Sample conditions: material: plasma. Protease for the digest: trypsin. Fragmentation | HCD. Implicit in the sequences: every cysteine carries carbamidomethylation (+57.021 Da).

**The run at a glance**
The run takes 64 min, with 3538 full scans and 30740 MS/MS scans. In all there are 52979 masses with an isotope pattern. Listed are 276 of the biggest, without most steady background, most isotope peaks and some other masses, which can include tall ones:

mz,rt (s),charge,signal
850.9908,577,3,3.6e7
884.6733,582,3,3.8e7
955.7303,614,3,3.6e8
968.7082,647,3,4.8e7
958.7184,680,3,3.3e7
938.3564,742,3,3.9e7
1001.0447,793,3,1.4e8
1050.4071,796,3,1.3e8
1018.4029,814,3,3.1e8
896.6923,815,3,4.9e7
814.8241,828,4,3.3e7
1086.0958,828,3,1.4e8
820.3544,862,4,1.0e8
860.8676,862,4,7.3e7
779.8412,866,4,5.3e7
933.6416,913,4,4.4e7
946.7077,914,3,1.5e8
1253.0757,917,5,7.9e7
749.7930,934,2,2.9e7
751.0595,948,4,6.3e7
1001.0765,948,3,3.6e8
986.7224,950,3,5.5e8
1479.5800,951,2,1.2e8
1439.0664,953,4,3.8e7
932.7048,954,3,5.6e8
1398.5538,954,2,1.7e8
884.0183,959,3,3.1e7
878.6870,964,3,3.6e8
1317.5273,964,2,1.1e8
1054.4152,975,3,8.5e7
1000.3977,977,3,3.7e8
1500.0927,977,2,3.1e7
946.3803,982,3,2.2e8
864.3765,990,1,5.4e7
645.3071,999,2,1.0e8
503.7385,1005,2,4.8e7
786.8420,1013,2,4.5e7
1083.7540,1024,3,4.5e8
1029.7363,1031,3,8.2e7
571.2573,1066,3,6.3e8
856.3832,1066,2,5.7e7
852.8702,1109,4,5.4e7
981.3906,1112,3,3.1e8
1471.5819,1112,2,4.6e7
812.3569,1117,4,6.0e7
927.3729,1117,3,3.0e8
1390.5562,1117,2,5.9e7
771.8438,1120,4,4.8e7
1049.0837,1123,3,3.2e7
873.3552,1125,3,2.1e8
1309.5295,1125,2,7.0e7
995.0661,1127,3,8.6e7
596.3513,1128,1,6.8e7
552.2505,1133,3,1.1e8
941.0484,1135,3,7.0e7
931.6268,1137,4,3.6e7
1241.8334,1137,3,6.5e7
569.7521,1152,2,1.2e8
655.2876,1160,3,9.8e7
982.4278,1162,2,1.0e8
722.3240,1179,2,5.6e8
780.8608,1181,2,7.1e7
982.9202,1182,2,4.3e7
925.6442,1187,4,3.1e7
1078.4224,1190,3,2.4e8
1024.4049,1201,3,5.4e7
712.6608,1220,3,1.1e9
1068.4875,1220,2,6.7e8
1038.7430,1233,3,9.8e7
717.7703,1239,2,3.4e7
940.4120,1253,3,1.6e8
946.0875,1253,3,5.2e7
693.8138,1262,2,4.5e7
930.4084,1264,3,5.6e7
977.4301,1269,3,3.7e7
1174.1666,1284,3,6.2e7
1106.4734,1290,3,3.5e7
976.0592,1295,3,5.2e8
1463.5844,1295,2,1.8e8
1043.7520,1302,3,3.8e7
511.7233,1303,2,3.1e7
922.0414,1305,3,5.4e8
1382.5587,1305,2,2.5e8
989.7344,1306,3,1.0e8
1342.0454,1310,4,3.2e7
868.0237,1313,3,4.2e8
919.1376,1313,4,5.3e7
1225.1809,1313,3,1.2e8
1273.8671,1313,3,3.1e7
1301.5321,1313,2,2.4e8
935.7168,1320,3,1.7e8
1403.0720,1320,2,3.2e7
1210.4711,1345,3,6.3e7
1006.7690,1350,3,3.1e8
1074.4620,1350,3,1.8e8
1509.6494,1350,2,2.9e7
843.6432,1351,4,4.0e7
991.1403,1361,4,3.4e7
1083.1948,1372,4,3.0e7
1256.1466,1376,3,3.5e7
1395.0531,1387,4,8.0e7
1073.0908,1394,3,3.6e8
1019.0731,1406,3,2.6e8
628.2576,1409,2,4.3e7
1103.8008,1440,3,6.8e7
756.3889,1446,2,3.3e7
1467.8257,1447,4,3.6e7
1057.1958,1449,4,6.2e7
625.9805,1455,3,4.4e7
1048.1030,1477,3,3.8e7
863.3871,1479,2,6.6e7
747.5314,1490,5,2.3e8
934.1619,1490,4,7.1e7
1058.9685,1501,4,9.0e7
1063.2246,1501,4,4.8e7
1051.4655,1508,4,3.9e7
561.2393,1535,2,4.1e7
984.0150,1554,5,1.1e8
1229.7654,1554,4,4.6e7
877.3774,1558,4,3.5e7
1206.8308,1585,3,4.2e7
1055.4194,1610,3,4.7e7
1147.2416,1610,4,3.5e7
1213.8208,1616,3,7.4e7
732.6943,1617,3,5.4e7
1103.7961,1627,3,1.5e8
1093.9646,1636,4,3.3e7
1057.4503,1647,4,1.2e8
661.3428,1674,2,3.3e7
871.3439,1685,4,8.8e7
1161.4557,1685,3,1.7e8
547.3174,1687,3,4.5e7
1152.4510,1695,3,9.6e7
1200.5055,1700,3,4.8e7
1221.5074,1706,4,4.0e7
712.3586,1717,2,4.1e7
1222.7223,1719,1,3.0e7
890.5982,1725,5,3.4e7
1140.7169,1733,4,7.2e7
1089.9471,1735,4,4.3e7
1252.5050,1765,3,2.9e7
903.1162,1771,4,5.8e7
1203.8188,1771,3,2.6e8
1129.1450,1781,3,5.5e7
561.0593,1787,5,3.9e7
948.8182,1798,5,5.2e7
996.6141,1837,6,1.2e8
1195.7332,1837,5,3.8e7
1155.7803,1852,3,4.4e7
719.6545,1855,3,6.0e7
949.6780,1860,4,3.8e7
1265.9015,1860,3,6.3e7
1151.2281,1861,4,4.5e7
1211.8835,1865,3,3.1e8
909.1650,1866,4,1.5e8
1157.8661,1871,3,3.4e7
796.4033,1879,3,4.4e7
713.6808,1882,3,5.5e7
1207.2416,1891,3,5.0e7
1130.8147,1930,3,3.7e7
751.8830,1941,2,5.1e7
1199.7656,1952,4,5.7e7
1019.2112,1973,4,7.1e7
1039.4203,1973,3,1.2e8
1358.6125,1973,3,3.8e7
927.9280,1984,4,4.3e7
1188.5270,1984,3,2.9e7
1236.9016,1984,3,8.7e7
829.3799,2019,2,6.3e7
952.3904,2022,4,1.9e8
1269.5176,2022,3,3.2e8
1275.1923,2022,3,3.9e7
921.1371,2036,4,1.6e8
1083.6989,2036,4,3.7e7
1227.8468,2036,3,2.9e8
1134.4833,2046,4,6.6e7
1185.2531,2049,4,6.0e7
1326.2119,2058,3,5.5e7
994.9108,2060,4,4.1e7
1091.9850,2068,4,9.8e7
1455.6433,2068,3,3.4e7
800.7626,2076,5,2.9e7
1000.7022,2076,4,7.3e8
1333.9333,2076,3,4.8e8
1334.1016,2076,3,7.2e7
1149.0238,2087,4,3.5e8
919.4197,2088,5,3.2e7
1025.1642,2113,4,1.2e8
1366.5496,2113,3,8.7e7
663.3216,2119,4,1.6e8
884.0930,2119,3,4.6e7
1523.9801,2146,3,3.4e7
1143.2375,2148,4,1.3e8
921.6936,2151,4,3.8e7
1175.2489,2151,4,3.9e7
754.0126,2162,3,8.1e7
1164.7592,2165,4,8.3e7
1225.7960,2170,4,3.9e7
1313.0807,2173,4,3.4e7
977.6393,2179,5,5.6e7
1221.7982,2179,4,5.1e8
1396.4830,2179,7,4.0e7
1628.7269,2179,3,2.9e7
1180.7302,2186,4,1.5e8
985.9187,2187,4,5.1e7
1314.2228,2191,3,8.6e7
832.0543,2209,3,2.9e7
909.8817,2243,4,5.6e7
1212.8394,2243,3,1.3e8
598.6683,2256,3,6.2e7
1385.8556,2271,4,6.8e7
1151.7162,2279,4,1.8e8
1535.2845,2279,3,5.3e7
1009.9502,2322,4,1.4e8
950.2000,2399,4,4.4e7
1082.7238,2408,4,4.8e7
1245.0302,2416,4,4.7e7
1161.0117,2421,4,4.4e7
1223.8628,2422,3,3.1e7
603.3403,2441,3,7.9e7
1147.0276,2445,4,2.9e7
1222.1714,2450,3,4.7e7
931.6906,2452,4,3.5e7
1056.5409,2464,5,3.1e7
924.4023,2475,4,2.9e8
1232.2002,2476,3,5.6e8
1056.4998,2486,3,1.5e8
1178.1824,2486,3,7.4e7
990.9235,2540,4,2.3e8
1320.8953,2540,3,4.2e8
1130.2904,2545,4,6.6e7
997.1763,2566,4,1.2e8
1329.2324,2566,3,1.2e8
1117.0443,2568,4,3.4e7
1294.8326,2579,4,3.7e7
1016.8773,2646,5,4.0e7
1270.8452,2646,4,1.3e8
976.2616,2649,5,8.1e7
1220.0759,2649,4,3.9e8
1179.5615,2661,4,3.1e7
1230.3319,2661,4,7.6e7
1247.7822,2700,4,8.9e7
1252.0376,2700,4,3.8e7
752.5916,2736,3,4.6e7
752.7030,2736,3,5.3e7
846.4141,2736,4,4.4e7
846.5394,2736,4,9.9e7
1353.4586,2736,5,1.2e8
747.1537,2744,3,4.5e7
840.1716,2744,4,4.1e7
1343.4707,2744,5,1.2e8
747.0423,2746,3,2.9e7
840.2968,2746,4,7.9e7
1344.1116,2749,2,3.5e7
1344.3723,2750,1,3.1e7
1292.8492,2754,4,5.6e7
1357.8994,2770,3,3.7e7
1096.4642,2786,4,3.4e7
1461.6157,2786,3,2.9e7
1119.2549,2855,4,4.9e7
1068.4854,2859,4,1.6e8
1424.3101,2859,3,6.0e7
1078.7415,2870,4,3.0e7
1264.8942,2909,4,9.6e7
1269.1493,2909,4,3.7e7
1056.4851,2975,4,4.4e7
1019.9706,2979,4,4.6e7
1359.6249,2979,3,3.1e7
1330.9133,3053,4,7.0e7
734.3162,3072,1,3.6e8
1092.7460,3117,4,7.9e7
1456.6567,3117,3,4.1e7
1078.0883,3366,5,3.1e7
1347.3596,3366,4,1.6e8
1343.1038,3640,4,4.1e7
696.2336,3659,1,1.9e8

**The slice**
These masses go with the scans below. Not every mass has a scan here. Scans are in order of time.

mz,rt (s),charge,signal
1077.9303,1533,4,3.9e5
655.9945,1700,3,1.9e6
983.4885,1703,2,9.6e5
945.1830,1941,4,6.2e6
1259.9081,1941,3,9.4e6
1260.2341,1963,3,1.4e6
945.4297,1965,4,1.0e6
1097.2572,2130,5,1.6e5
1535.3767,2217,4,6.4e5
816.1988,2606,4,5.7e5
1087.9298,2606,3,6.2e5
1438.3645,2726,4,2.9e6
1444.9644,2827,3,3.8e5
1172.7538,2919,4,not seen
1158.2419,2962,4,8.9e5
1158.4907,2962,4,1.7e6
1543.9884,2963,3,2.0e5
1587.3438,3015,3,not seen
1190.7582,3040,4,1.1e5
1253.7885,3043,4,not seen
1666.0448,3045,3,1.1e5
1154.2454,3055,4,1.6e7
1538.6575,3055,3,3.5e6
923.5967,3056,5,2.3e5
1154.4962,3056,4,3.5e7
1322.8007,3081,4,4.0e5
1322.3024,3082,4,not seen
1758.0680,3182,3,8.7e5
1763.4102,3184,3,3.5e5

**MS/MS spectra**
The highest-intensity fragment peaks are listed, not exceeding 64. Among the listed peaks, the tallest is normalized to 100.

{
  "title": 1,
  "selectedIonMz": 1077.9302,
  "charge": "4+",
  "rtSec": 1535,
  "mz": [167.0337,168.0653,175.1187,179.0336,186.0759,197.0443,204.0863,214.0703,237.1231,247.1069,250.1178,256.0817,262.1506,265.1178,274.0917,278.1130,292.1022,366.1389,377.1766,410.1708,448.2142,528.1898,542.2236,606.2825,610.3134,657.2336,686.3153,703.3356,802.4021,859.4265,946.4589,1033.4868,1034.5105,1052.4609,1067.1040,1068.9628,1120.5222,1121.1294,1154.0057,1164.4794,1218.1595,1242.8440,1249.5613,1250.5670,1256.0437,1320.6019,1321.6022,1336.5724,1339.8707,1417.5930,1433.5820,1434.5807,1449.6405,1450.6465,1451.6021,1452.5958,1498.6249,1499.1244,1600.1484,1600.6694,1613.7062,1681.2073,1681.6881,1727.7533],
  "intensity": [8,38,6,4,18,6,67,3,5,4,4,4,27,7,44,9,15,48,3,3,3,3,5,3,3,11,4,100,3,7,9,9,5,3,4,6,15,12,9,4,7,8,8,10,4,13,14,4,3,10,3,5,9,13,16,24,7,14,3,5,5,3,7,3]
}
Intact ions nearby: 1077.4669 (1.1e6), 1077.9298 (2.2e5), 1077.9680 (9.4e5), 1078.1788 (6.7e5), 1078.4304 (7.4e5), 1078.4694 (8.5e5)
Hits: no reliable match

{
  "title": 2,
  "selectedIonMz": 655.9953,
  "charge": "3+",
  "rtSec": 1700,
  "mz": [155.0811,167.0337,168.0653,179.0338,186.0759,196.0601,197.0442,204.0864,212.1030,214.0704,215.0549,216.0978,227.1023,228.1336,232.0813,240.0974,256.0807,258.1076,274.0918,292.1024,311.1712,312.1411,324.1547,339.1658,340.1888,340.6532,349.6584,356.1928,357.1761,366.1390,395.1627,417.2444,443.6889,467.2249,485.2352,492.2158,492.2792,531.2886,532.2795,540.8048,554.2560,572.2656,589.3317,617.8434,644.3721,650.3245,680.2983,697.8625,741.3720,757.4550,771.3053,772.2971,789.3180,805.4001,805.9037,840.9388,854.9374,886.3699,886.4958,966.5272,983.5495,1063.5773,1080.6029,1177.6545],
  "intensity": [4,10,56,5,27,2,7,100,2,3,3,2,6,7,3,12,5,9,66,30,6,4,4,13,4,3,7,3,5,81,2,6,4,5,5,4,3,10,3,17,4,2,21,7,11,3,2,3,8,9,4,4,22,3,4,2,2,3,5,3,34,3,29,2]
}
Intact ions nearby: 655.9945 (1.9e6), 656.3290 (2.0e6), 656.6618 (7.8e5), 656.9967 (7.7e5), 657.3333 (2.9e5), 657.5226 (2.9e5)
Hits:
1. EQVQSCGPPPELLNGNVK: very strong, 99%
Explained peaks: {"417.24": "y4+", "531.29": "y5+", "644.37": "y6+", "757.46": "y7+", "886.50": "y8+", "983.55": "y9+", "492.28": "y9++", "1080.60": "y10+", "540.80": "y10++", "1177.65": "y11+", "589.33": "y11++", "617.84": "y12++", "697.86": "y13++", "741.37": "y14++", "805.40": "y15++", "854.94": "y16++", "258.11": "b2+", "357.18": "b3+", "485.24": "b4+", "572.27": "b5+", "789.32": "b7+", "886.37": "b8+", "966.53": "y9-NH3+", "1063.58": "y10-NH3+", "240.10": "b2-H2O+", "339.17": "b3-H2O+", "467.22": "b4-H2O+", "554.26": "b5-H2O+", "771.31": "b7-H2O+", "772.30": "b7-NH3+", "650.32": "precursor-NH3+++", "324.15": "internal PPE", "340.19": "internal PEL", "356.19": "internal QVQ", "805.90": "y15++ iso1"}

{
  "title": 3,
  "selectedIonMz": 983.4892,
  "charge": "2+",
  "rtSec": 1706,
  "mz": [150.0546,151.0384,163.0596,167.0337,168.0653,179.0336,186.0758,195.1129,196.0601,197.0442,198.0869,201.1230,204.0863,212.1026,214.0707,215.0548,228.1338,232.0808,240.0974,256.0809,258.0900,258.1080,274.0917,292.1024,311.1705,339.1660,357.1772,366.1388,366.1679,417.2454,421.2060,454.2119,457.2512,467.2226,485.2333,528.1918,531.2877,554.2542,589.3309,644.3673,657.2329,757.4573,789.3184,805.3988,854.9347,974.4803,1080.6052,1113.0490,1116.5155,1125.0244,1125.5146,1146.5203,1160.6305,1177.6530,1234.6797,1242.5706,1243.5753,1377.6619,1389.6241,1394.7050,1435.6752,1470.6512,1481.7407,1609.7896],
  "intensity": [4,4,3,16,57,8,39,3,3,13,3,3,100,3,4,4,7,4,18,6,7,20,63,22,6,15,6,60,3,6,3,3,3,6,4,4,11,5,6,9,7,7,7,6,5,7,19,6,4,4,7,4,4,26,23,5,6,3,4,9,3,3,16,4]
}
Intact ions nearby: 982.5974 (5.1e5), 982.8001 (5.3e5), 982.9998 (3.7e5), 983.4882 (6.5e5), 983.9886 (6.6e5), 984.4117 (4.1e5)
The same neutral mass as scan 2, in a different charge state and at about the same time. Shared peaks include that scan's y5+, y6+, y7+, y10+, y11+, y11++, y15++ and y16++.
Hits:
1. EQVQSCGPPPELLNGNVK: very strong, 99%
Explained peaks: {"417.25": "y4+", "531.29": "y5+", "644.37": "y6+", "757.46": "y7+", "1080.61": "y10+", "1177.65": "y11+", "589.33": "y11++", "1234.68": "y12+", "1394.71": "y13+", "1481.74": "y14+", "1609.79": "y15+", "805.40": "y15++", "854.93": "y16++", "258.11": "b2+", "357.18": "b3+", "485.23": "b4+", "789.32": "b7+", "1435.68": "b13+", "1160.63": "y11-NH3+", "240.10": "b2-H2O+", "339.17": "b3-H2O+", "467.22": "b4-H2O+", "554.25": "b5-H2O+", "974.48": "precursor-H2O++", "421.21": "internal PPPE"}

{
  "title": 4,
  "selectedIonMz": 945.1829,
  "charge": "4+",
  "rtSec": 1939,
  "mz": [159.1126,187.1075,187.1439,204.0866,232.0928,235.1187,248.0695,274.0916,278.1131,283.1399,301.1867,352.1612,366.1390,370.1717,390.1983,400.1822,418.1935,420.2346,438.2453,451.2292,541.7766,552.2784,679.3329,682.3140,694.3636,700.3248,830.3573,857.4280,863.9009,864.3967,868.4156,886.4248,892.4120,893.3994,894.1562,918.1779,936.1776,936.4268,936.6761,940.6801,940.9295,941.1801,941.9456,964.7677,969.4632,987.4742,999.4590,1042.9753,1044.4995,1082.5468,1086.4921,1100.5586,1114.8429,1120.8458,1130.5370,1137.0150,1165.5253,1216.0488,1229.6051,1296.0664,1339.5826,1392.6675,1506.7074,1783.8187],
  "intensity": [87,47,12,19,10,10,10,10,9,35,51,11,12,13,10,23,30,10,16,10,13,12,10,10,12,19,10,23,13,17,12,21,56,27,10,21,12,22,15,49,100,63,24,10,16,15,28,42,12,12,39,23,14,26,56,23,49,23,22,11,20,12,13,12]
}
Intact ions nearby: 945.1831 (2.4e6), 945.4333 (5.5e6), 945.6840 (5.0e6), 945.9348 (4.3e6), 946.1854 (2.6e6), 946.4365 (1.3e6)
Hits:
1. SVSGSPGQSVTISCTGTSSDVGGYNYVSWYQQHPGK: very strong, 99%
Explained peaks: {"301.19": "y3+", "438.25": "y4+", "694.36": "y6+", "857.43": "y7+", "1130.54": "y9+", "1229.61": "y10+", "1392.67": "y11+", "1506.71": "y12+", "863.90": "y14++", "1783.82": "y15+", "892.41": "y15++", "941.95": "y16++", "999.46": "y17++", "1042.98": "y18++", "1086.49": "y19++", "1137.02": "y20++", "1165.53": "y21++", "1216.05": "y22++", "1296.07": "y23++", "1339.58": "y24++", "964.77": "y26+++", "1120.85": "y31+++", "187.11": "b2+", "418.19": "b5+", "700.32": "b8+", "886.42": "b10+", "987.47": "b11+", "1100.56": "b12+", "420.23": "y4-H2O+", "400.18": "b5-H2O+", "682.31": "b8-H2O+", "868.42": "b10-H2O+", "969.46": "b11-H2O+", "1082.55": "b12-H2O+", "159.11": "a2+", "390.20": "a5+", "940.68": "precursor-H2O++++", "940.93": "precursor-NH3++++", "232.09": "internal SGS", "235.12": "internal HP", "248.07": "internal SC", "278.11": "internal YN", "283.14": "internal PGQ", "370.17": "internal SPGQ", "864.40": "y14++ iso1", "941.18": "precursor-NH3++++ iso1"}

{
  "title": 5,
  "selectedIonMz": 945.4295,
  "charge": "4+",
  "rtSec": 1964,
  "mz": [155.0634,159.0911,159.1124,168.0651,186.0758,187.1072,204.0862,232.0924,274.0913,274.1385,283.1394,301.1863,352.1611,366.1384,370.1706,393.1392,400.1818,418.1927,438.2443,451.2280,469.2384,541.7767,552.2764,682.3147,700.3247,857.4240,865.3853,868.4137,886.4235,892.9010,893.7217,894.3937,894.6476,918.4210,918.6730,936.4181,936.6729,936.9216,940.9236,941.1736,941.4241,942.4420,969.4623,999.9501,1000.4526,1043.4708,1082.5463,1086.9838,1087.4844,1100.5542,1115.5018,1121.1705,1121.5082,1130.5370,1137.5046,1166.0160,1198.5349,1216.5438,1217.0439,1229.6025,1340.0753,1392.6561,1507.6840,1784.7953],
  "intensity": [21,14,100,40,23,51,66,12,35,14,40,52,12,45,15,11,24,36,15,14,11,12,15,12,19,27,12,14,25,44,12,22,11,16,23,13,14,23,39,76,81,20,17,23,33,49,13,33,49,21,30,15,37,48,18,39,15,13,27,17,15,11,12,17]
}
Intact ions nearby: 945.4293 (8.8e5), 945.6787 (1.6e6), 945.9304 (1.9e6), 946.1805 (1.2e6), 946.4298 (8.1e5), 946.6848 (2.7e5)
Compared with scan 4, this peptide measures about 0.99 Da heavier. Recurring here: scan 4's b10+, b12+, y3+, y4+, y7+, y9+, y10+ and y11+. Moved by the same mass, divided by the ion's charge: that scan's y12+ to 1507.68, y15+ to 1784.80, y15++ to 892.90, y16++ to 942.44, y17++ to 999.95.
Hits:
1. SVSGSPGQSVTISCTGTSSDVGGYN(deam)YVSWYQQHPGK: strong, 95%
Explained peaks: {"301.19": "y3+", "438.24": "y4+", "857.42": "y7+", "1130.54": "y9+", "1229.60": "y10+", "1392.66": "y11+", "1507.68": "y12+", "1784.80": "y15+", "892.90": "y15++", "942.44": "y16++", "999.95": "y17++", "1043.47": "y18++", "1086.98": "y19++", "1137.50": "y20++", "1166.02": "y21++", "1216.54": "y22++", "1340.08": "y24++", "893.72": "y24+++", "1121.17": "y31+++", "187.11": "b2+", "274.14": "b3+", "418.19": "b5+", "700.32": "b8+", "886.42": "b10+", "1100.55": "b12+", "400.18": "b5-H2O+", "682.31": "b8-H2O+", "868.41": "b10-H2O+", "969.46": "b11-H2O+", "1082.55": "b12-H2O+", "159.11": "a2+", "940.92": "precursor-H2O++++", "941.17": "precursor-NH3++++", "232.09": "internal SGS", "283.14": "internal PGQ", "370.17": "internal SPGQ", "393.14": "internal GGYN(deam)", "469.24": "internal PGQSV", "159.09": "imm W", "941.42": "precursor-NH3++++ iso1", "1000.45": "y17++ iso1", "1087.48": "y19++ iso1", "1121.51": "y31+++ iso1", "1217.04": "y22++ iso1"}

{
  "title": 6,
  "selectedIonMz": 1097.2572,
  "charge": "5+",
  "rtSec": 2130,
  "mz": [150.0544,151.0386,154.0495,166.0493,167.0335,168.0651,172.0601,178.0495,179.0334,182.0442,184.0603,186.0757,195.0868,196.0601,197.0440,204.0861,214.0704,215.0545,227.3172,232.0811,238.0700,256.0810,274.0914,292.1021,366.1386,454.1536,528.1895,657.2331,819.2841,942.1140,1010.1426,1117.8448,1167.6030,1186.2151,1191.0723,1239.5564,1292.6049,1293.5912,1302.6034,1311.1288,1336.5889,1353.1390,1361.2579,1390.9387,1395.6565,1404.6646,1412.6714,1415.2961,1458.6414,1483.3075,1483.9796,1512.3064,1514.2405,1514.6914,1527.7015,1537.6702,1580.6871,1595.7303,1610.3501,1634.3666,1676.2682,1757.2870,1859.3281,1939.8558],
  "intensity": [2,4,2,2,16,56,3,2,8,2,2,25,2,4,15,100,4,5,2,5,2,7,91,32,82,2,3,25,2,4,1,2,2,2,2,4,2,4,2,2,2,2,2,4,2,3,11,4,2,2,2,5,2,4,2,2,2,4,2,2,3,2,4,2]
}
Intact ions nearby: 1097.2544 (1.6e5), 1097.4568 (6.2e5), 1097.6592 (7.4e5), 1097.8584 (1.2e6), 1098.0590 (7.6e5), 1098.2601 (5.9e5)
Hits: unknown

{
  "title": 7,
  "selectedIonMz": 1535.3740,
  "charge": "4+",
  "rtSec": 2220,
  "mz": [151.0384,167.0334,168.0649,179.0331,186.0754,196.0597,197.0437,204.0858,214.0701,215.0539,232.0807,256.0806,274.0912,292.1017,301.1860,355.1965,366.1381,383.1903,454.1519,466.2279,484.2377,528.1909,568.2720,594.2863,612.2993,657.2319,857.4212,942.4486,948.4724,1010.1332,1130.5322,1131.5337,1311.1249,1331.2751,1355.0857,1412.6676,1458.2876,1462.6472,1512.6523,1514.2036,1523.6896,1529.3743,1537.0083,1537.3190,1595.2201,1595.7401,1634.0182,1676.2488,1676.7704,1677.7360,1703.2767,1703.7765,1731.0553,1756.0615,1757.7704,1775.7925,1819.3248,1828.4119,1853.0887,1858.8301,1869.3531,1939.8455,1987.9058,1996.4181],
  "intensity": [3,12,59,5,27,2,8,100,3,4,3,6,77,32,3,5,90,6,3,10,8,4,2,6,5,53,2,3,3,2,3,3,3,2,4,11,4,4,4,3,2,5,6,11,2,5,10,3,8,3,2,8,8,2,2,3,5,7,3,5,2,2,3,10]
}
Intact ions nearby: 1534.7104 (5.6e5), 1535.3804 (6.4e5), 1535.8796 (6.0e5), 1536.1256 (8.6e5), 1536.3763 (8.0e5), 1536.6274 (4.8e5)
Hits: no confident match

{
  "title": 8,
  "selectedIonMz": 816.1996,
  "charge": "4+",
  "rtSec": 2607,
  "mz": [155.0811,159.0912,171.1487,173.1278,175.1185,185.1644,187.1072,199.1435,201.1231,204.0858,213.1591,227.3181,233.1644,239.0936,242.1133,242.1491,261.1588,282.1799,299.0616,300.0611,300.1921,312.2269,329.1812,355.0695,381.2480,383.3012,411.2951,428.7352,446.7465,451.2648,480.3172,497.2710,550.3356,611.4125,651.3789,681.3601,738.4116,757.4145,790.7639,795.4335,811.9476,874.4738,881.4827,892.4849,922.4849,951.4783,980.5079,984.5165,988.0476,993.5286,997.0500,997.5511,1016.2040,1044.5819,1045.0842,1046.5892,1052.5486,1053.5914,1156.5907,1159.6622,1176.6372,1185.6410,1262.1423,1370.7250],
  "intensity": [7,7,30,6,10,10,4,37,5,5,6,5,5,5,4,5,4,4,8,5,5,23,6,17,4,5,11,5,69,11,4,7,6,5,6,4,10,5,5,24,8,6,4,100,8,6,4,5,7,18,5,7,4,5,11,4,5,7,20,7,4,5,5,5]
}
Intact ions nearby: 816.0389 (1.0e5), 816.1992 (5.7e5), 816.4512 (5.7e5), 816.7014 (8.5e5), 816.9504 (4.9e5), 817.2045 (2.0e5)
Hits:
1. VVLVSLQSGYLFIQTDKTIYTPGSTVLYR: very strong, 99%
Explained peaks: {"175.12": "y1+", "451.26": "y3+", "550.34": "y4+", "651.38": "y5+", "738.41": "y6+", "795.43": "y7+", "892.48": "y8+", "446.75": "y8++", "993.53": "y9+", "497.27": "y9++", "1156.59": "y10+", "1370.73": "y12+", "199.14": "b2+", "312.23": "b3+", "411.30": "b4+", "611.41": "b6+", "1046.59": "b10+", "1159.66": "b11+", "997.05": "b18++", "1053.59": "b19++", "1185.64": "b21++", "874.47": "y8-H2O+", "480.32": "b5-H2O+", "988.05": "b18-H2O++", "1044.58": "b19-H2O++", "1045.08": "b19-NH3++", "1176.64": "b21-H2O++", "171.15": "a2+", "383.30": "a4+", "811.95": "precursor-NH3++++", "155.08": "internal PG", "173.13": "internal SL-CO", "185.16": "internal VL-CO", "187.11": "internal VS", "201.12": "internal SL", "213.16": "internal VL", "233.16": "internal LF-CO", "242.11": "internal PGS", "242.15": "internal LQ", "261.16": "internal LF", "282.18": "internal LVS-H2O", "300.19": "internal LVS", "329.18": "internal SLQ", "997.55": "b18++ iso1"}

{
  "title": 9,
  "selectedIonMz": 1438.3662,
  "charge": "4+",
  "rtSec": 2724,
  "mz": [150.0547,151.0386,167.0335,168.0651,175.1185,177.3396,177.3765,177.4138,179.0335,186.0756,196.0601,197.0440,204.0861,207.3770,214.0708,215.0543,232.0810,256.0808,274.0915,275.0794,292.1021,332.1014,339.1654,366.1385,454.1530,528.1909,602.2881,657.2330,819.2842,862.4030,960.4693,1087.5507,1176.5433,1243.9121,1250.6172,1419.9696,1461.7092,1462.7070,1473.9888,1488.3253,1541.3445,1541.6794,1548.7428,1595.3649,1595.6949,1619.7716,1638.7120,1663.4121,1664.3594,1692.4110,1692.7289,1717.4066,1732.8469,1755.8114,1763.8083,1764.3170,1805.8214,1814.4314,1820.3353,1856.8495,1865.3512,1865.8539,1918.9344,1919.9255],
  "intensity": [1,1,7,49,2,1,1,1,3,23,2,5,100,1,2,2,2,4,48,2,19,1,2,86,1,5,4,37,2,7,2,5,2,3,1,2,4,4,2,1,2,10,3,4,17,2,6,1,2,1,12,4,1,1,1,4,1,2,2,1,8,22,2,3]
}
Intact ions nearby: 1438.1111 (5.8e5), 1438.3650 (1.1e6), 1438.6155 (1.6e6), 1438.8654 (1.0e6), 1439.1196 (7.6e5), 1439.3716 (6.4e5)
Hits:
1. NCGVNCSGDVFTALIGEIASPNYPKPYPENSR carrying about 2223 Da of N-glycan of unsettled composition, taking the precursor as the M+1 isotope peak: strong, 90%
Explained peaks: {"175.12": "y1+", "602.29": "y5+", "862.40": "y7+", "1087.55": "y9+", "1250.62": "y10+", "1461.71": "y12+", "1548.74": "y13+", "1619.77": "y14+", "1732.85": "y15+", "1918.93": "y17+", "275.08": "b2+", "332.10": "b3+", "168.07": "ox HexNAc-2H2O", "186.08": "ox HexNAc-H2O", "204.09": "ox HexNAc", "366.14": "ox HexHexNAc", "528.19": "ox Hex2HexNAc", "1243.91": "Y1+++", "1763.81": "Y0++", "1865.35": "Y1++", "1462.71": "y12+ iso1", "1764.32": "Y0++ iso1", "1865.85": "Y1++ iso1", "1919.93": "y17+ iso1"}

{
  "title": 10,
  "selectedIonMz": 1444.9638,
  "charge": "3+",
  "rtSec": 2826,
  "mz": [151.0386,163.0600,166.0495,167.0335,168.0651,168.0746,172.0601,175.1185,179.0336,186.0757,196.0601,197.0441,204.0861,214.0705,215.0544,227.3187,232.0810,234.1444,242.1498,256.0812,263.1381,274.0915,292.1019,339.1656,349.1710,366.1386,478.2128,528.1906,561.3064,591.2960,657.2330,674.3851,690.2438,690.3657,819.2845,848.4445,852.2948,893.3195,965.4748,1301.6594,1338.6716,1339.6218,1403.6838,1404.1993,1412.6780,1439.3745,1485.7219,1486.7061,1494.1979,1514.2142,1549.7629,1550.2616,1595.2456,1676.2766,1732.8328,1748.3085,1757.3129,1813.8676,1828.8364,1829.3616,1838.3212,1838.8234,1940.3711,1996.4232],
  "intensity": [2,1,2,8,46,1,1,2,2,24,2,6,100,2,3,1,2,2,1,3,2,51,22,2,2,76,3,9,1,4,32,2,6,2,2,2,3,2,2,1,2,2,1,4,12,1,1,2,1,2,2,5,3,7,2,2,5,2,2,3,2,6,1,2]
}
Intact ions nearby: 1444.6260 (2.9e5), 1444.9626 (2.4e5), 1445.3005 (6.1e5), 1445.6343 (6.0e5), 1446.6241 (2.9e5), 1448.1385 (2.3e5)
Hits:
1. VYLQGLIDCYLFGNSSTVLEDSK, glycosylated (about 1712 Da of glycan, composition uncertain): strong, 90%
Explained peaks: {"234.14": "y2+", "349.17": "y3+", "478.21": "y4+", "591.30": "y5+", "690.37": "y6+", "965.47": "y9+", "263.14": "b2+", "561.31": "b5+", "674.39": "b6+", "1338.67": "b11+", "168.07": "ox HexNAc-2H2O", "186.08": "ox HexNAc-H2O", "204.09": "ox HexNAc", "366.14": "ox HexHexNAc", "528.19": "ox Hex2HexNAc", "1412.68": "Y1++", "1514.21": "Y2++", "1595.25": "Y3++", "1676.28": "Y4++", "242.15": "internal LQ"}

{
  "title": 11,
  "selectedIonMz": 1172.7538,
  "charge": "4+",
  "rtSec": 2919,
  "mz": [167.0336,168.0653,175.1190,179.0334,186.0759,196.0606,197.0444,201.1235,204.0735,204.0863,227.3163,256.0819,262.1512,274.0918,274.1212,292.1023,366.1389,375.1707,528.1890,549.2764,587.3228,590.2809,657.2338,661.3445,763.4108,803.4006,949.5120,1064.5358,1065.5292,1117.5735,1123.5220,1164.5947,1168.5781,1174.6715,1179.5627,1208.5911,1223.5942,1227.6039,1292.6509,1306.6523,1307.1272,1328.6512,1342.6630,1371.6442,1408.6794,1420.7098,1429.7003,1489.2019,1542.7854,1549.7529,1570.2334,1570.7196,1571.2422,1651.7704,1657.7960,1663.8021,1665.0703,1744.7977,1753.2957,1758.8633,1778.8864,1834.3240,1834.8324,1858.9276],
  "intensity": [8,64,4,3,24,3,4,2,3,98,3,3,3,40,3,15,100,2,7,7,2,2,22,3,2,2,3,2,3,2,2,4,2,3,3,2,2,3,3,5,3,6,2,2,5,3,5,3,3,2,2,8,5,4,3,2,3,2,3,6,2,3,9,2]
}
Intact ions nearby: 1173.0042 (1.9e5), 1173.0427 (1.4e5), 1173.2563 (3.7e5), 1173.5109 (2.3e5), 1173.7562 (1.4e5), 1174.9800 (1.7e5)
Hits:
1. MLN(HexNAc5Hex6NeuAc1)TSSLLEQLNEQFNWVSR: strong, 90%
Explained peaks: {"175.12": "y1+", "262.15": "y2+", "661.34": "y5+", "1065.53": "y8+", "1179.56": "y9+", "590.28": "y9++", "1292.65": "y10+", "1420.71": "y11+", "1549.75": "y12+", "1117.57": "b10+", "1758.86": "y14-NH3+", "168.07": "ox HexNAc-2H2O", "186.08": "ox HexNAc-H2O", "204.09": "ox HexNAc", "274.09": "ox NeuAc-H2O", "292.10": "ox NeuAc", "366.14": "ox HexHexNAc", "528.19": "ox Hex2HexNAc", "657.23": "ox HexHexNAcNeuAc", "1306.65": "Y1++", "1489.20": "Y3++", "1570.23": "Y4++", "201.12": "internal SL"}

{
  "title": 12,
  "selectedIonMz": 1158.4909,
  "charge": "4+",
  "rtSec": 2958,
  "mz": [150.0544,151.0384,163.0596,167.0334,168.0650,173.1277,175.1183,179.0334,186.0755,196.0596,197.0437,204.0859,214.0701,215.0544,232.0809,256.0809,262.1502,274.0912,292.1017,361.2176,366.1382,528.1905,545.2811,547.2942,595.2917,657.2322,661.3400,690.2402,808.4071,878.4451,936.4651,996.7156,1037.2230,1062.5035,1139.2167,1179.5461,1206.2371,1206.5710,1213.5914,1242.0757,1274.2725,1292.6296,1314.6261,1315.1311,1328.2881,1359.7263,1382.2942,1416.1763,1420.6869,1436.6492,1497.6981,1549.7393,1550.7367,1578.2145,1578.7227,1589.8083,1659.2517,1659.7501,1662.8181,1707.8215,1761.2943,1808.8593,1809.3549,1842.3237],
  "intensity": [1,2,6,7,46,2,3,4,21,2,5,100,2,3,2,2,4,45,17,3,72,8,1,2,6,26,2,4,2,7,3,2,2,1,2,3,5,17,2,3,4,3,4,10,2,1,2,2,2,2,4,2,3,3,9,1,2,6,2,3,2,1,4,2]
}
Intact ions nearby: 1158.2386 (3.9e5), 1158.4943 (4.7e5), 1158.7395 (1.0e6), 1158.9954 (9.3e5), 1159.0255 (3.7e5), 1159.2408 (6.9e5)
Hits:
1. M(ox)LN(HexNAc4Hex5NeuAc2)TSSLLEQLNEQFNWVSR via the M+1 peak: strong, 90%
Explained peaks: {"175.12": "y1+", "262.15": "y2+", "361.22": "y3+", "547.29": "y4+", "661.34": "y5+", "808.41": "y6+", "936.47": "y7+", "1179.55": "y9+", "1292.63": "y10+", "1420.69": "y11+", "1549.74": "y12+", "1662.82": "y13+", "168.07": "ox HexNAc-2H2O", "186.08": "ox HexNAc-H2O", "204.09": "ox HexNAc", "274.09": "ox NeuAc-H2O", "292.10": "ox NeuAc", "366.14": "ox HexHexNAc", "528.19": "ox Hex2HexNAc", "657.23": "ox HexHexNAcNeuAc", "1314.63": "Y1++", "1416.18": "Y2++", "1578.21": "Y4++", "1659.25": "Y5++", "1315.13": "Y1++ iso1", "1550.74": "y12+ iso1", "1578.72": "Y4++ iso1", "1659.75": "Y5++ iso1"}

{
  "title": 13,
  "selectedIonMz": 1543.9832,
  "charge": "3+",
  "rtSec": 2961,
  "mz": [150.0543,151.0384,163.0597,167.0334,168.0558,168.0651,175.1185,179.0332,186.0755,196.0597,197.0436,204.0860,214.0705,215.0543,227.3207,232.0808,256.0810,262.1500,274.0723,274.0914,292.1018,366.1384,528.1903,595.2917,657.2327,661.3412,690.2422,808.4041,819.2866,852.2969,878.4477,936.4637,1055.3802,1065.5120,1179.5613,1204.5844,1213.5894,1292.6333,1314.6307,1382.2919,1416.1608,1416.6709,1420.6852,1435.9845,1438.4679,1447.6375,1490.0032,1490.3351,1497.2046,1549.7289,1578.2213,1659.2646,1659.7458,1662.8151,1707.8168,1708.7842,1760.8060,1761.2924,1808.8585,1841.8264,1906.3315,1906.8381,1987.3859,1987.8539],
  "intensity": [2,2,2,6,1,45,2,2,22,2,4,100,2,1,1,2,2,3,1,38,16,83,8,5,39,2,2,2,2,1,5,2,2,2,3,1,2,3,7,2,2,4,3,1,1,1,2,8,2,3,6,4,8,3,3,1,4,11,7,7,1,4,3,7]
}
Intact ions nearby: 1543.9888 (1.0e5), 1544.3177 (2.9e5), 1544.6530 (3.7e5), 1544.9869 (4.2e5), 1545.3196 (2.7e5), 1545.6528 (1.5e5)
Hits:
1. M(ox)LN(HexNAc4Hex5NeuAc2)TSSLLEQLNEQFNWVSR: strong, 90%
Explained peaks: {"175.12": "y1+", "262.15": "y2+", "661.34": "y5+", "808.40": "y6+", "936.46": "y7+", "1065.51": "y8+", "1179.56": "y9+", "1292.63": "y10+", "1420.69": "y11+", "1549.73": "y12+", "1662.82": "y13+", "168.07": "ox HexNAc-2H2O", "186.08": "ox HexNAc-H2O", "204.09": "ox HexNAc", "274.09": "ox NeuAc-H2O", "292.10": "ox NeuAc", "366.14": "ox HexHexNAc", "528.19": "ox Hex2HexNAc", "657.23": "ox HexHexNAcNeuAc", "1314.63": "Y1++", "1416.16": "Y2++", "1497.20": "Y3++", "1578.22": "Y4++", "1659.26": "Y5++", "1416.67": "Y2++ iso1"}

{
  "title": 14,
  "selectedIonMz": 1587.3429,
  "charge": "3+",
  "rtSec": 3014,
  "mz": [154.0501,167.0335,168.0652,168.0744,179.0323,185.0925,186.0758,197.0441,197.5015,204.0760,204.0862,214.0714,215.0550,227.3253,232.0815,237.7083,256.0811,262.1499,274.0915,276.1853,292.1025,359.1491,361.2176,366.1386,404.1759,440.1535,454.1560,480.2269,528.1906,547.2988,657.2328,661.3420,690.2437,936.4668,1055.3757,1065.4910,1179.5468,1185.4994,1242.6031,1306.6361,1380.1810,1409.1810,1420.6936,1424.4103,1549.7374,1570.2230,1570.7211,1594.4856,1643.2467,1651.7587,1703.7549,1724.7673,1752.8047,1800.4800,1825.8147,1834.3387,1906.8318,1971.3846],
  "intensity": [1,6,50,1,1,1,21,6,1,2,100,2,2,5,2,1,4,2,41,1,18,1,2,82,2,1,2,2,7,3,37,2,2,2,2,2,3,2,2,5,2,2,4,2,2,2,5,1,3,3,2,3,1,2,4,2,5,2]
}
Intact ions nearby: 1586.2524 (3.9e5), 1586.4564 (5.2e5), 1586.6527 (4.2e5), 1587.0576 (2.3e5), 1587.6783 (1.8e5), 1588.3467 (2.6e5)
Hits:
1. MLNTSSLLEQLNEQFNWVSR with an N-glycan of about 2351 Da, composition not settled: strong, 90%
Explained peaks: {"262.15": "y2+", "361.22": "y3+", "547.30": "y4+", "661.34": "y5+", "936.47": "y7+", "1179.55": "y9+", "1420.69": "y11+", "1549.74": "y12+", "168.07": "ox HexNAc-2H2O", "186.08": "ox HexNAc-H2O", "204.09": "ox HexNAc", "366.14": "ox HexHexNAc", "528.19": "ox Hex2HexNAc", "1306.64": "Y1++", "1570.22": "Y4++", "1570.72": "Y4++ iso1"}

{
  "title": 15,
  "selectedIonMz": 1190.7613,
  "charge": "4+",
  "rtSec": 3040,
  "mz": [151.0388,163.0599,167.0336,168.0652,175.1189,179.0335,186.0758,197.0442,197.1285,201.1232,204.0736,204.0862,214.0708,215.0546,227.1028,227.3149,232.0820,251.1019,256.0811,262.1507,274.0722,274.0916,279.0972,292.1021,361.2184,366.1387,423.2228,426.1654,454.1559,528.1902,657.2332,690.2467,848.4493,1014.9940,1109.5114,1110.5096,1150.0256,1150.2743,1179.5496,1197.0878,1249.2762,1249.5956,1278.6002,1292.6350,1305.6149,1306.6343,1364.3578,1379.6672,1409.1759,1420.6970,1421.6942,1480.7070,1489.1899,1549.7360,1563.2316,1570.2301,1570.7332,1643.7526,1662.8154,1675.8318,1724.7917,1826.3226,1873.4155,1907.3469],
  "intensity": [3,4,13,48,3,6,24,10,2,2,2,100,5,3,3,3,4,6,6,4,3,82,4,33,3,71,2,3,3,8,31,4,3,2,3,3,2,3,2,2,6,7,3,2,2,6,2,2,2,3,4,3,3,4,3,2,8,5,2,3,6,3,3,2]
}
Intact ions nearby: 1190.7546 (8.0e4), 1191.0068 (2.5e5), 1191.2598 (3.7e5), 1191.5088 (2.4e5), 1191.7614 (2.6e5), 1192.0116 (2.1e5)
Hits:
1. MLN(HexNAc4Hex5Fuc1NeuAc2)TSSLLEQLNEQFNWVSR: strong, 90%
Explained peaks: {"175.12": "y1+", "262.15": "y2+", "361.22": "y3+", "1179.55": "y9+", "1292.64": "y10+", "1420.70": "y11+", "1549.74": "y12+", "1662.82": "y13+", "168.07": "ox HexNAc-2H2O", "186.08": "ox HexNAc-H2O", "204.09": "ox HexNAc", "274.09": "ox NeuAc-H2O", "292.10": "ox NeuAc", "366.14": "ox HexHexNAc", "528.19": "ox Hex2HexNAc", "657.23": "ox HexHexNAcNeuAc", "1306.63": "Y1++", "1379.67": "Y1+Fuc++", "1489.19": "Y3++", "1570.23": "Y4++", "201.12": "internal SL", "1421.69": "y11+ iso1", "1570.73": "Y4++ iso1"}

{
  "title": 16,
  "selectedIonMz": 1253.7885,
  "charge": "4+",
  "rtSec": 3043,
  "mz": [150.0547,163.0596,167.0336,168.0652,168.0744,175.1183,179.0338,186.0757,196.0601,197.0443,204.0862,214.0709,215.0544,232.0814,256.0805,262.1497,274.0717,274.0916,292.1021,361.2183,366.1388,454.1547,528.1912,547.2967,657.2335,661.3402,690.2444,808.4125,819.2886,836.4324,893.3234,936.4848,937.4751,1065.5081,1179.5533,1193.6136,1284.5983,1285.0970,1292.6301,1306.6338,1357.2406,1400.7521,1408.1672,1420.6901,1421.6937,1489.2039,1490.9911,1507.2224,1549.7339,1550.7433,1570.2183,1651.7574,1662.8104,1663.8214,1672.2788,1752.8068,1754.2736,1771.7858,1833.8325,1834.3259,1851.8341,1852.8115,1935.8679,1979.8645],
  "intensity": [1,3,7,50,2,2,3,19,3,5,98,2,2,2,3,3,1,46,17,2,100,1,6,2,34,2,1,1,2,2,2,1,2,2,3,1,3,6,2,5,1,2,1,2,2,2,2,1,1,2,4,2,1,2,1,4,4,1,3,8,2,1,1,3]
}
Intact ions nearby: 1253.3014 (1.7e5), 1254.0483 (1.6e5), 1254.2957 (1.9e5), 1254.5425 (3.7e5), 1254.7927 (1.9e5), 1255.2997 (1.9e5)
Hits:
1. MLN(HexNAc5Hex8NeuAc1)TSSLLEQLNEQFNWVSR: strong, 90%
Explained peaks: {"175.12": "y1+", "262.15": "y2+", "361.22": "y3+", "547.30": "y4+", "661.34": "y5+", "808.41": "y6+", "1065.51": "y8+", "1179.55": "y9+", "1292.63": "y10+", "1420.69": "y11+", "1549.73": "y12+", "1662.81": "y13+", "168.07": "ox HexNAc-2H2O", "186.08": "ox HexNAc-H2O", "204.09": "ox HexNAc", "274.09": "ox NeuAc-H2O", "292.10": "ox NeuAc", "366.14": "ox HexHexNAc", "528.19": "ox Hex2HexNAc", "657.23": "ox HexHexNAcNeuAc", "1306.63": "Y1++", "1408.17": "Y2++", "1489.20": "Y3++", "1570.22": "Y4++", "1421.69": "y11+ iso1", "1550.74": "y12+ iso1", "1663.82": "y13+ iso1"}

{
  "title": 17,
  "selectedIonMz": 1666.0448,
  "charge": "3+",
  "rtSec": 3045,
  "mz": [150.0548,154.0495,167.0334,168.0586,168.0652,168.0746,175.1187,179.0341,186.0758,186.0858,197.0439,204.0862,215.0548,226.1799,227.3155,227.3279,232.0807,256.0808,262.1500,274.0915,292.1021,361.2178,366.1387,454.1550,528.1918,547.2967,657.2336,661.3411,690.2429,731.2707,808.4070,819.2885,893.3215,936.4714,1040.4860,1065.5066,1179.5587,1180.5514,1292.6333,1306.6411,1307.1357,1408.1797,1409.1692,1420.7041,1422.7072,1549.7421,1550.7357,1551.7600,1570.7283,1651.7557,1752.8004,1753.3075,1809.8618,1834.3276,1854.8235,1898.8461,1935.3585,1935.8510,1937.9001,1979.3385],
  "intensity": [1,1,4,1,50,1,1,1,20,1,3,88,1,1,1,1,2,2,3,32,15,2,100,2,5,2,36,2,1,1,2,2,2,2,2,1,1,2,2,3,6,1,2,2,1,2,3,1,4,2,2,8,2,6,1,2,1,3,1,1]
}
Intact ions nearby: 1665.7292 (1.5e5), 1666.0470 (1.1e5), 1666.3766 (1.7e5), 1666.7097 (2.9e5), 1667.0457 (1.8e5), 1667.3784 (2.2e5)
Hits:
1. MLNTSSLLEQLNEQFNWVSR carrying about 2587 Da of N-glycan of unsettled composition: strong, 90%
Explained peaks: {"175.12": "y1+", "262.15": "y2+", "361.22": "y3+", "547.30": "y4+", "661.34": "y5+", "808.41": "y6+", "936.47": "y7+", "1065.51": "y8+", "1179.56": "y9+", "1292.63": "y10+", "1420.70": "y11+", "1549.74": "y12+", "168.07": "ox HexNAc-2H2O", "186.08": "ox HexNAc-H2O", "204.09": "ox HexNAc", "274.09": "ox NeuAc-H2O", "292.10": "ox NeuAc", "366.14": "ox HexHexNAc", "528.19": "ox Hex2HexNAc", "657.23": "ox HexHexNAcNeuAc", "1306.64": "Y1++", "1408.18": "Y2++", "1307.14": "Y1++ iso1", "1550.74": "y12+ iso1"}

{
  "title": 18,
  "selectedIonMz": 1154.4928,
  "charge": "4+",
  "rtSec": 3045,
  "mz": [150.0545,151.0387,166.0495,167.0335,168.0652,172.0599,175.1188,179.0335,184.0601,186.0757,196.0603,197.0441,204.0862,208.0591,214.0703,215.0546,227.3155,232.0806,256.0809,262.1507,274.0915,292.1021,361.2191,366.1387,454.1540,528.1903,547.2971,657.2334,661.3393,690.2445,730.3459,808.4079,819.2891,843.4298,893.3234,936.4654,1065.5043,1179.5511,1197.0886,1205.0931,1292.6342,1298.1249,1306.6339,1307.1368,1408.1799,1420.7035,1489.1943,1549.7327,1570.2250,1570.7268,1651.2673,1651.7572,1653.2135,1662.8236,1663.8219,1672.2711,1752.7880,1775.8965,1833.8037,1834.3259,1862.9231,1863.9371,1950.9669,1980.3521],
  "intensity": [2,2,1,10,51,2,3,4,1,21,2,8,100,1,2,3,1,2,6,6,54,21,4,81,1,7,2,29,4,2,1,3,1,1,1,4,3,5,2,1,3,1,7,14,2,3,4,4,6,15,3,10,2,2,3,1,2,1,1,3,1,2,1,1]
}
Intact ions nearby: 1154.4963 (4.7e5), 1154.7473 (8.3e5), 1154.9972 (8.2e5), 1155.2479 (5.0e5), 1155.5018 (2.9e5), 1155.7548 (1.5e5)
Hits:
1. MLN(HexNAc4Hex5NeuAc2)TSSLLEQLNEQFNWVSR via the M+1 peak: strong, 90%
Explained peaks: {"175.12": "y1+", "262.15": "y2+", "361.22": "y3+", "547.30": "y4+", "661.34": "y5+", "808.41": "y6+", "936.47": "y7+", "1065.50": "y8+", "1179.55": "y9+", "1292.63": "y10+", "1420.70": "y11+", "1549.73": "y12+", "1662.82": "y13+", "1775.90": "y14+", "730.35": "b7-NH3+", "843.43": "b8-NH3+", "168.07": "ox HexNAc-2H2O", "186.08": "ox HexNAc-H2O", "204.09": "ox HexNAc", "274.09": "ox NeuAc-H2O", "292.10": "ox NeuAc", "366.14": "ox HexHexNAc", "528.19": "ox Hex2HexNAc", "657.23": "ox HexHexNAcNeuAc", "1205.09": "Y0++", "1306.63": "Y1++", "1408.18": "Y2++", "1489.19": "Y3++", "1570.23": "Y4++", "1651.27": "Y5++", "1307.14": "Y1++ iso1", "1570.73": "Y4++ iso1", "1651.76": "Y5++ iso1", "1663.82": "y13+ iso1"}

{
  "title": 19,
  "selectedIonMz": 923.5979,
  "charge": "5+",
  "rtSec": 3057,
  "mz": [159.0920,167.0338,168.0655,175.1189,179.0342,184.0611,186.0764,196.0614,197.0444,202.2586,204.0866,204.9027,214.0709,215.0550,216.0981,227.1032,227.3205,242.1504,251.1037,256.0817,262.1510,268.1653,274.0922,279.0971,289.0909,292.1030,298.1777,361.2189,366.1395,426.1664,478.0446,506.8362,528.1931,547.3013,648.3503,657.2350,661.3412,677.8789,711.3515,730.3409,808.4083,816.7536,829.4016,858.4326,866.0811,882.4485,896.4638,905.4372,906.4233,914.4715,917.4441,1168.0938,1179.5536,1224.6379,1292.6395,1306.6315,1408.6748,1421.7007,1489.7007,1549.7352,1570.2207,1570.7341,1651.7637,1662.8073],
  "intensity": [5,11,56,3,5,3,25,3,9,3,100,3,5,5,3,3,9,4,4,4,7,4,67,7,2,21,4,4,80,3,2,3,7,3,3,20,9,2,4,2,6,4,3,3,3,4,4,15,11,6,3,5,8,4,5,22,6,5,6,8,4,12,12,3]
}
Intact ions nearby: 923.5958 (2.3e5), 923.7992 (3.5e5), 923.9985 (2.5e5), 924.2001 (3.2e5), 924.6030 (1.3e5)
Hits:
1. MLN(HexNAc4Hex5NeuAc2)TSSLLEQLNEQFNWVSR: strong, 90%
Explained peaks: {"175.12": "y1+", "262.15": "y2+", "361.22": "y3+", "547.30": "y4+", "661.34": "y5+", "808.41": "y6+", "1179.55": "y9+", "1292.64": "y10+", "1549.74": "y12+", "730.34": "b7-NH3+", "168.07": "ox HexNAc-2H2O", "186.08": "ox HexNAc-H2O", "204.09": "ox HexNAc", "274.09": "ox NeuAc-H2O", "292.10": "ox NeuAc", "366.14": "ox HexHexNAc", "528.19": "ox Hex2HexNAc", "657.24": "ox HexHexNAcNeuAc", "1306.63": "Y1++", "1570.22": "Y4++", "216.10": "internal NT", "242.15": "internal QL", "159.09": "imm W", "1570.73": "Y4++ iso1"}

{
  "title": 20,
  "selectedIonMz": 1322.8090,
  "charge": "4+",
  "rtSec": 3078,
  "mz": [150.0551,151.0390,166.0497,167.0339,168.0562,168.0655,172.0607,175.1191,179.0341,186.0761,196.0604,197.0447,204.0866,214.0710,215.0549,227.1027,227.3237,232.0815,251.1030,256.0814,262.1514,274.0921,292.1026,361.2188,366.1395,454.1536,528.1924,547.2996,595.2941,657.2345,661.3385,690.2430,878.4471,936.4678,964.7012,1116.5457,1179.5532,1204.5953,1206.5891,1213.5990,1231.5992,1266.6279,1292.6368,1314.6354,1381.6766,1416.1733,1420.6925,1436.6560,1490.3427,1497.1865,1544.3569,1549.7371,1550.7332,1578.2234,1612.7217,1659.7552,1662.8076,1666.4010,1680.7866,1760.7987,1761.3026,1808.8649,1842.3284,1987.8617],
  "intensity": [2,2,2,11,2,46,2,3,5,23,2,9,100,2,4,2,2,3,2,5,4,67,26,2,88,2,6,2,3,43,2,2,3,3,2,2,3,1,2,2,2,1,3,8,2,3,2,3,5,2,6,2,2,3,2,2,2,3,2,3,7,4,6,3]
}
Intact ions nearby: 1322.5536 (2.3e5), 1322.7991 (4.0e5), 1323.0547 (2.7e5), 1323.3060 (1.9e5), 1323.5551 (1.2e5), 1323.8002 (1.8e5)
Hits: unknown

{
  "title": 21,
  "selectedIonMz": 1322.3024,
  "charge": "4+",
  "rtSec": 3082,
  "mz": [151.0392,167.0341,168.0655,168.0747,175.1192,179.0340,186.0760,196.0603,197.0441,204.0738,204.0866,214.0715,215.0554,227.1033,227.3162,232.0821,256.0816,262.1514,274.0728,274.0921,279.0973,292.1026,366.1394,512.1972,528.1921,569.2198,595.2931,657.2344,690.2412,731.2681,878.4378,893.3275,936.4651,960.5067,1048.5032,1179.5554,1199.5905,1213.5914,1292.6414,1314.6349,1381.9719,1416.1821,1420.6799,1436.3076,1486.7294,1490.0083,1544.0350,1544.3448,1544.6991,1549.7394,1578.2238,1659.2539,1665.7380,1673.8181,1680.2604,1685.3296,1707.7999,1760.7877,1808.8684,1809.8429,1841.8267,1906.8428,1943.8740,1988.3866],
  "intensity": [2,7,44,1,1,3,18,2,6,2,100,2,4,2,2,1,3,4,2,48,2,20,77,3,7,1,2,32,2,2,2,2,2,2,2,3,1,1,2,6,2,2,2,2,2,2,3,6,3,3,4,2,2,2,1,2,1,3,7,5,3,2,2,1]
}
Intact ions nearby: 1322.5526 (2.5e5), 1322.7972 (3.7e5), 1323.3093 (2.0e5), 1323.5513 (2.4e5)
Hits:
1. M(ox)LNTSSLLEQLNEQFNWVSR with an N-glycan of about 2861 Da, composition not settled: strong, 90%
Explained peaks: {"175.12": "y1+", "262.15": "y2+", "936.47": "y7+", "1179.56": "y9+", "1292.64": "y10+", "1549.74": "y12+", "168.07": "ox HexNAc-2H2O", "186.08": "ox HexNAc-H2O", "204.09": "ox HexNAc", "274.09": "ox NeuAc-H2O", "292.10": "ox NeuAc", "366.14": "ox HexHexNAc", "528.19": "ox Hex2HexNAc", "657.23": "ox HexHexNAcNeuAc", "1314.63": "Y1++", "1416.18": "Y2++", "1578.22": "Y4++", "1659.25": "Y5++"}

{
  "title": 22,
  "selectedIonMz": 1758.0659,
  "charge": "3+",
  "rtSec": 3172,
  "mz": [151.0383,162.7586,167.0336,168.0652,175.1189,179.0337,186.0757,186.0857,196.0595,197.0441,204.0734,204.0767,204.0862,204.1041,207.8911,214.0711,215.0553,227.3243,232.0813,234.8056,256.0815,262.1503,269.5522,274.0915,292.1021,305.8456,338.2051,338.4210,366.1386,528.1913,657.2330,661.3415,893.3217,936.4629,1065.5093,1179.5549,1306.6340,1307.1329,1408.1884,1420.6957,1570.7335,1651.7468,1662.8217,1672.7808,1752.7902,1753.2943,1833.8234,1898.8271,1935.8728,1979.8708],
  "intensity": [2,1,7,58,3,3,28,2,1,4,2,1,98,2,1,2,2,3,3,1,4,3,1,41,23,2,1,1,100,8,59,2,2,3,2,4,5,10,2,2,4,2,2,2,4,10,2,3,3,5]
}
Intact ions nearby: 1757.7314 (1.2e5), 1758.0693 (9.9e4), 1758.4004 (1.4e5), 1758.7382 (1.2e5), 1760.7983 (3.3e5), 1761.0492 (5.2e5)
Hits: not identified

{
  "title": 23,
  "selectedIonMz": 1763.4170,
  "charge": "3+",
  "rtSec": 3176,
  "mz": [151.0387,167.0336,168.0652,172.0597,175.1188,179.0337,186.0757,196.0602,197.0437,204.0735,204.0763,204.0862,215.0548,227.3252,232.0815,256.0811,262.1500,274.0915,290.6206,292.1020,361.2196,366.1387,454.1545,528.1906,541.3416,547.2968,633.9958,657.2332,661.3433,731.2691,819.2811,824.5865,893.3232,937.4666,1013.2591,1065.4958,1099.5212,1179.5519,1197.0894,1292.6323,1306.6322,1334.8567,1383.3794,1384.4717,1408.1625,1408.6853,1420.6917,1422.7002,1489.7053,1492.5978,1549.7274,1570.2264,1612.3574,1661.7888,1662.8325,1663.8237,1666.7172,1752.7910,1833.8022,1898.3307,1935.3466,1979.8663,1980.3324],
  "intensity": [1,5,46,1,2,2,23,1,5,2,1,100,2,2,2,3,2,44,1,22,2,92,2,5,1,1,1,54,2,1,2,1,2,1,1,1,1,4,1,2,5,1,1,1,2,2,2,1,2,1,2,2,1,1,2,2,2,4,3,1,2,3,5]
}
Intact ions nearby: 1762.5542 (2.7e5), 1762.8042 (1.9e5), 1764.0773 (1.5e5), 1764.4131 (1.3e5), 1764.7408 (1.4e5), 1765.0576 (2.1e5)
Hits:
1. MLNTSSLLEQLNEQFNWVSR plus an N-glycan near 2879 Da; its composition is open: strong, 90%
Explained peaks: {"175.12": "y1+", "262.15": "y2+", "361.22": "y3+", "547.30": "y4+", "661.34": "y5+", "1065.50": "y8+", "1179.55": "y9+", "1292.63": "y10+", "1420.69": "y11+", "1549.73": "y12+", "1662.83": "y13+", "168.07": "ox HexNAc-2H2O", "186.08": "ox HexNAc-H2O", "204.09": "ox HexNAc", "274.09": "ox NeuAc-H2O", "292.10": "ox NeuAc", "366.14": "ox HexHexNAc", "528.19": "ox Hex2HexNAc", "657.23": "ox HexHexNAcNeuAc", "1306.63": "Y1++", "1408.16": "Y2++", "1570.23": "Y4++", "1663.82": "y13+ iso1"}

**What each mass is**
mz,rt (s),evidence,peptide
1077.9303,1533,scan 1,unlabelled
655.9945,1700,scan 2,EQVQSCGPPPELLNGNVK
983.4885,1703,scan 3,EQVQSCGPPPELLNGNVK
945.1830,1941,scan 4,SVSGSPGQSVTISCTGTSSDVGGYNYVSWYQQHPGK
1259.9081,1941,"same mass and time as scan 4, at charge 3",SVSGSPGQSVTISCTGTSSDVGGYNYVSWYQQHPGK
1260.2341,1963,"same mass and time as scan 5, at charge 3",SVSGSPGQSVTISCTGTSSDVGGYN(deam)YVSWYQQHPGK
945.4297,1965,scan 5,SVSGSPGQSVTISCTGTSSDVGGYN(deam)YVSWYQQHPGK
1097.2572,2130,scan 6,unlabelled
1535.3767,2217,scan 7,unlabelled
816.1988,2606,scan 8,VVLVSLQSGYLFIQTDKTIYTPGSTVLYR
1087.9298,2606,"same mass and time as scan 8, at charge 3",VVLVSLQSGYLFIQTDKTIYTPGSTVLYR
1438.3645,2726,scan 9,"NCGVNCSGDVFTALIGEIASPNYPKPYPENSR plus an N-glycan near 2223 Da; its composition is open, taking the precursor as the M+1 isotope peak"
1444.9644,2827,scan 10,"VYLQGLIDCYLFGNSSTVLEDSK, glycosylated (about 1712 Da of glycan, composition uncertain)"
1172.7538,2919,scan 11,MLN(HexNAc5Hex6NeuAc1)TSSLLEQLNEQFNWVSR
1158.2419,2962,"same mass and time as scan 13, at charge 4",M(ox)LN(HexNAc4Hex5NeuAc2)TSSLLEQLNEQFNWVSR
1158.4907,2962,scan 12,M(ox)LN(HexNAc4Hex5NeuAc2)TSSLLEQLNEQFNWVSR via the M+1 peak
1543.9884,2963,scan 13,M(ox)LN(HexNAc4Hex5NeuAc2)TSSLLEQLNEQFNWVSR
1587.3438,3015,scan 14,"MLNTSSLLEQLNEQFNWVSR with an N-glycan of about 2351 Da, composition not settled"
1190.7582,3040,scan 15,MLN(HexNAc4Hex5Fuc1NeuAc2)TSSLLEQLNEQFNWVSR
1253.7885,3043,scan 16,MLN(HexNAc5Hex8NeuAc1)TSSLLEQLNEQFNWVSR
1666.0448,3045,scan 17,"MLNTSSLLEQLNEQFNWVSR, glycosylated (about 2587 Da of glycan, composition uncertain)"
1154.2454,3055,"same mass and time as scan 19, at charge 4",MLN(HexNAc4Hex5NeuAc2)TSSLLEQLNEQFNWVSR
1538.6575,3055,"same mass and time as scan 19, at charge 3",MLN(HexNAc4Hex5NeuAc2)TSSLLEQLNEQFNWVSR
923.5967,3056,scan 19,MLN(HexNAc4Hex5NeuAc2)TSSLLEQLNEQFNWVSR
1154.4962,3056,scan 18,MLN(HexNAc4Hex5NeuAc2)TSSLLEQLNEQFNWVSR via the M+1 peak
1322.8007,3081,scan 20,unlabelled
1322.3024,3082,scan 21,"M(ox)LNTSSLLEQLNEQFNWVSR, glycosylated (about 2861 Da of glycan, composition uncertain)"
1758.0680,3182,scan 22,unlabelled
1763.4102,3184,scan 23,"MLNTSSLLEQLNEQFNWVSR, glycosylated (about 2879 Da of glycan, composition uncertain)"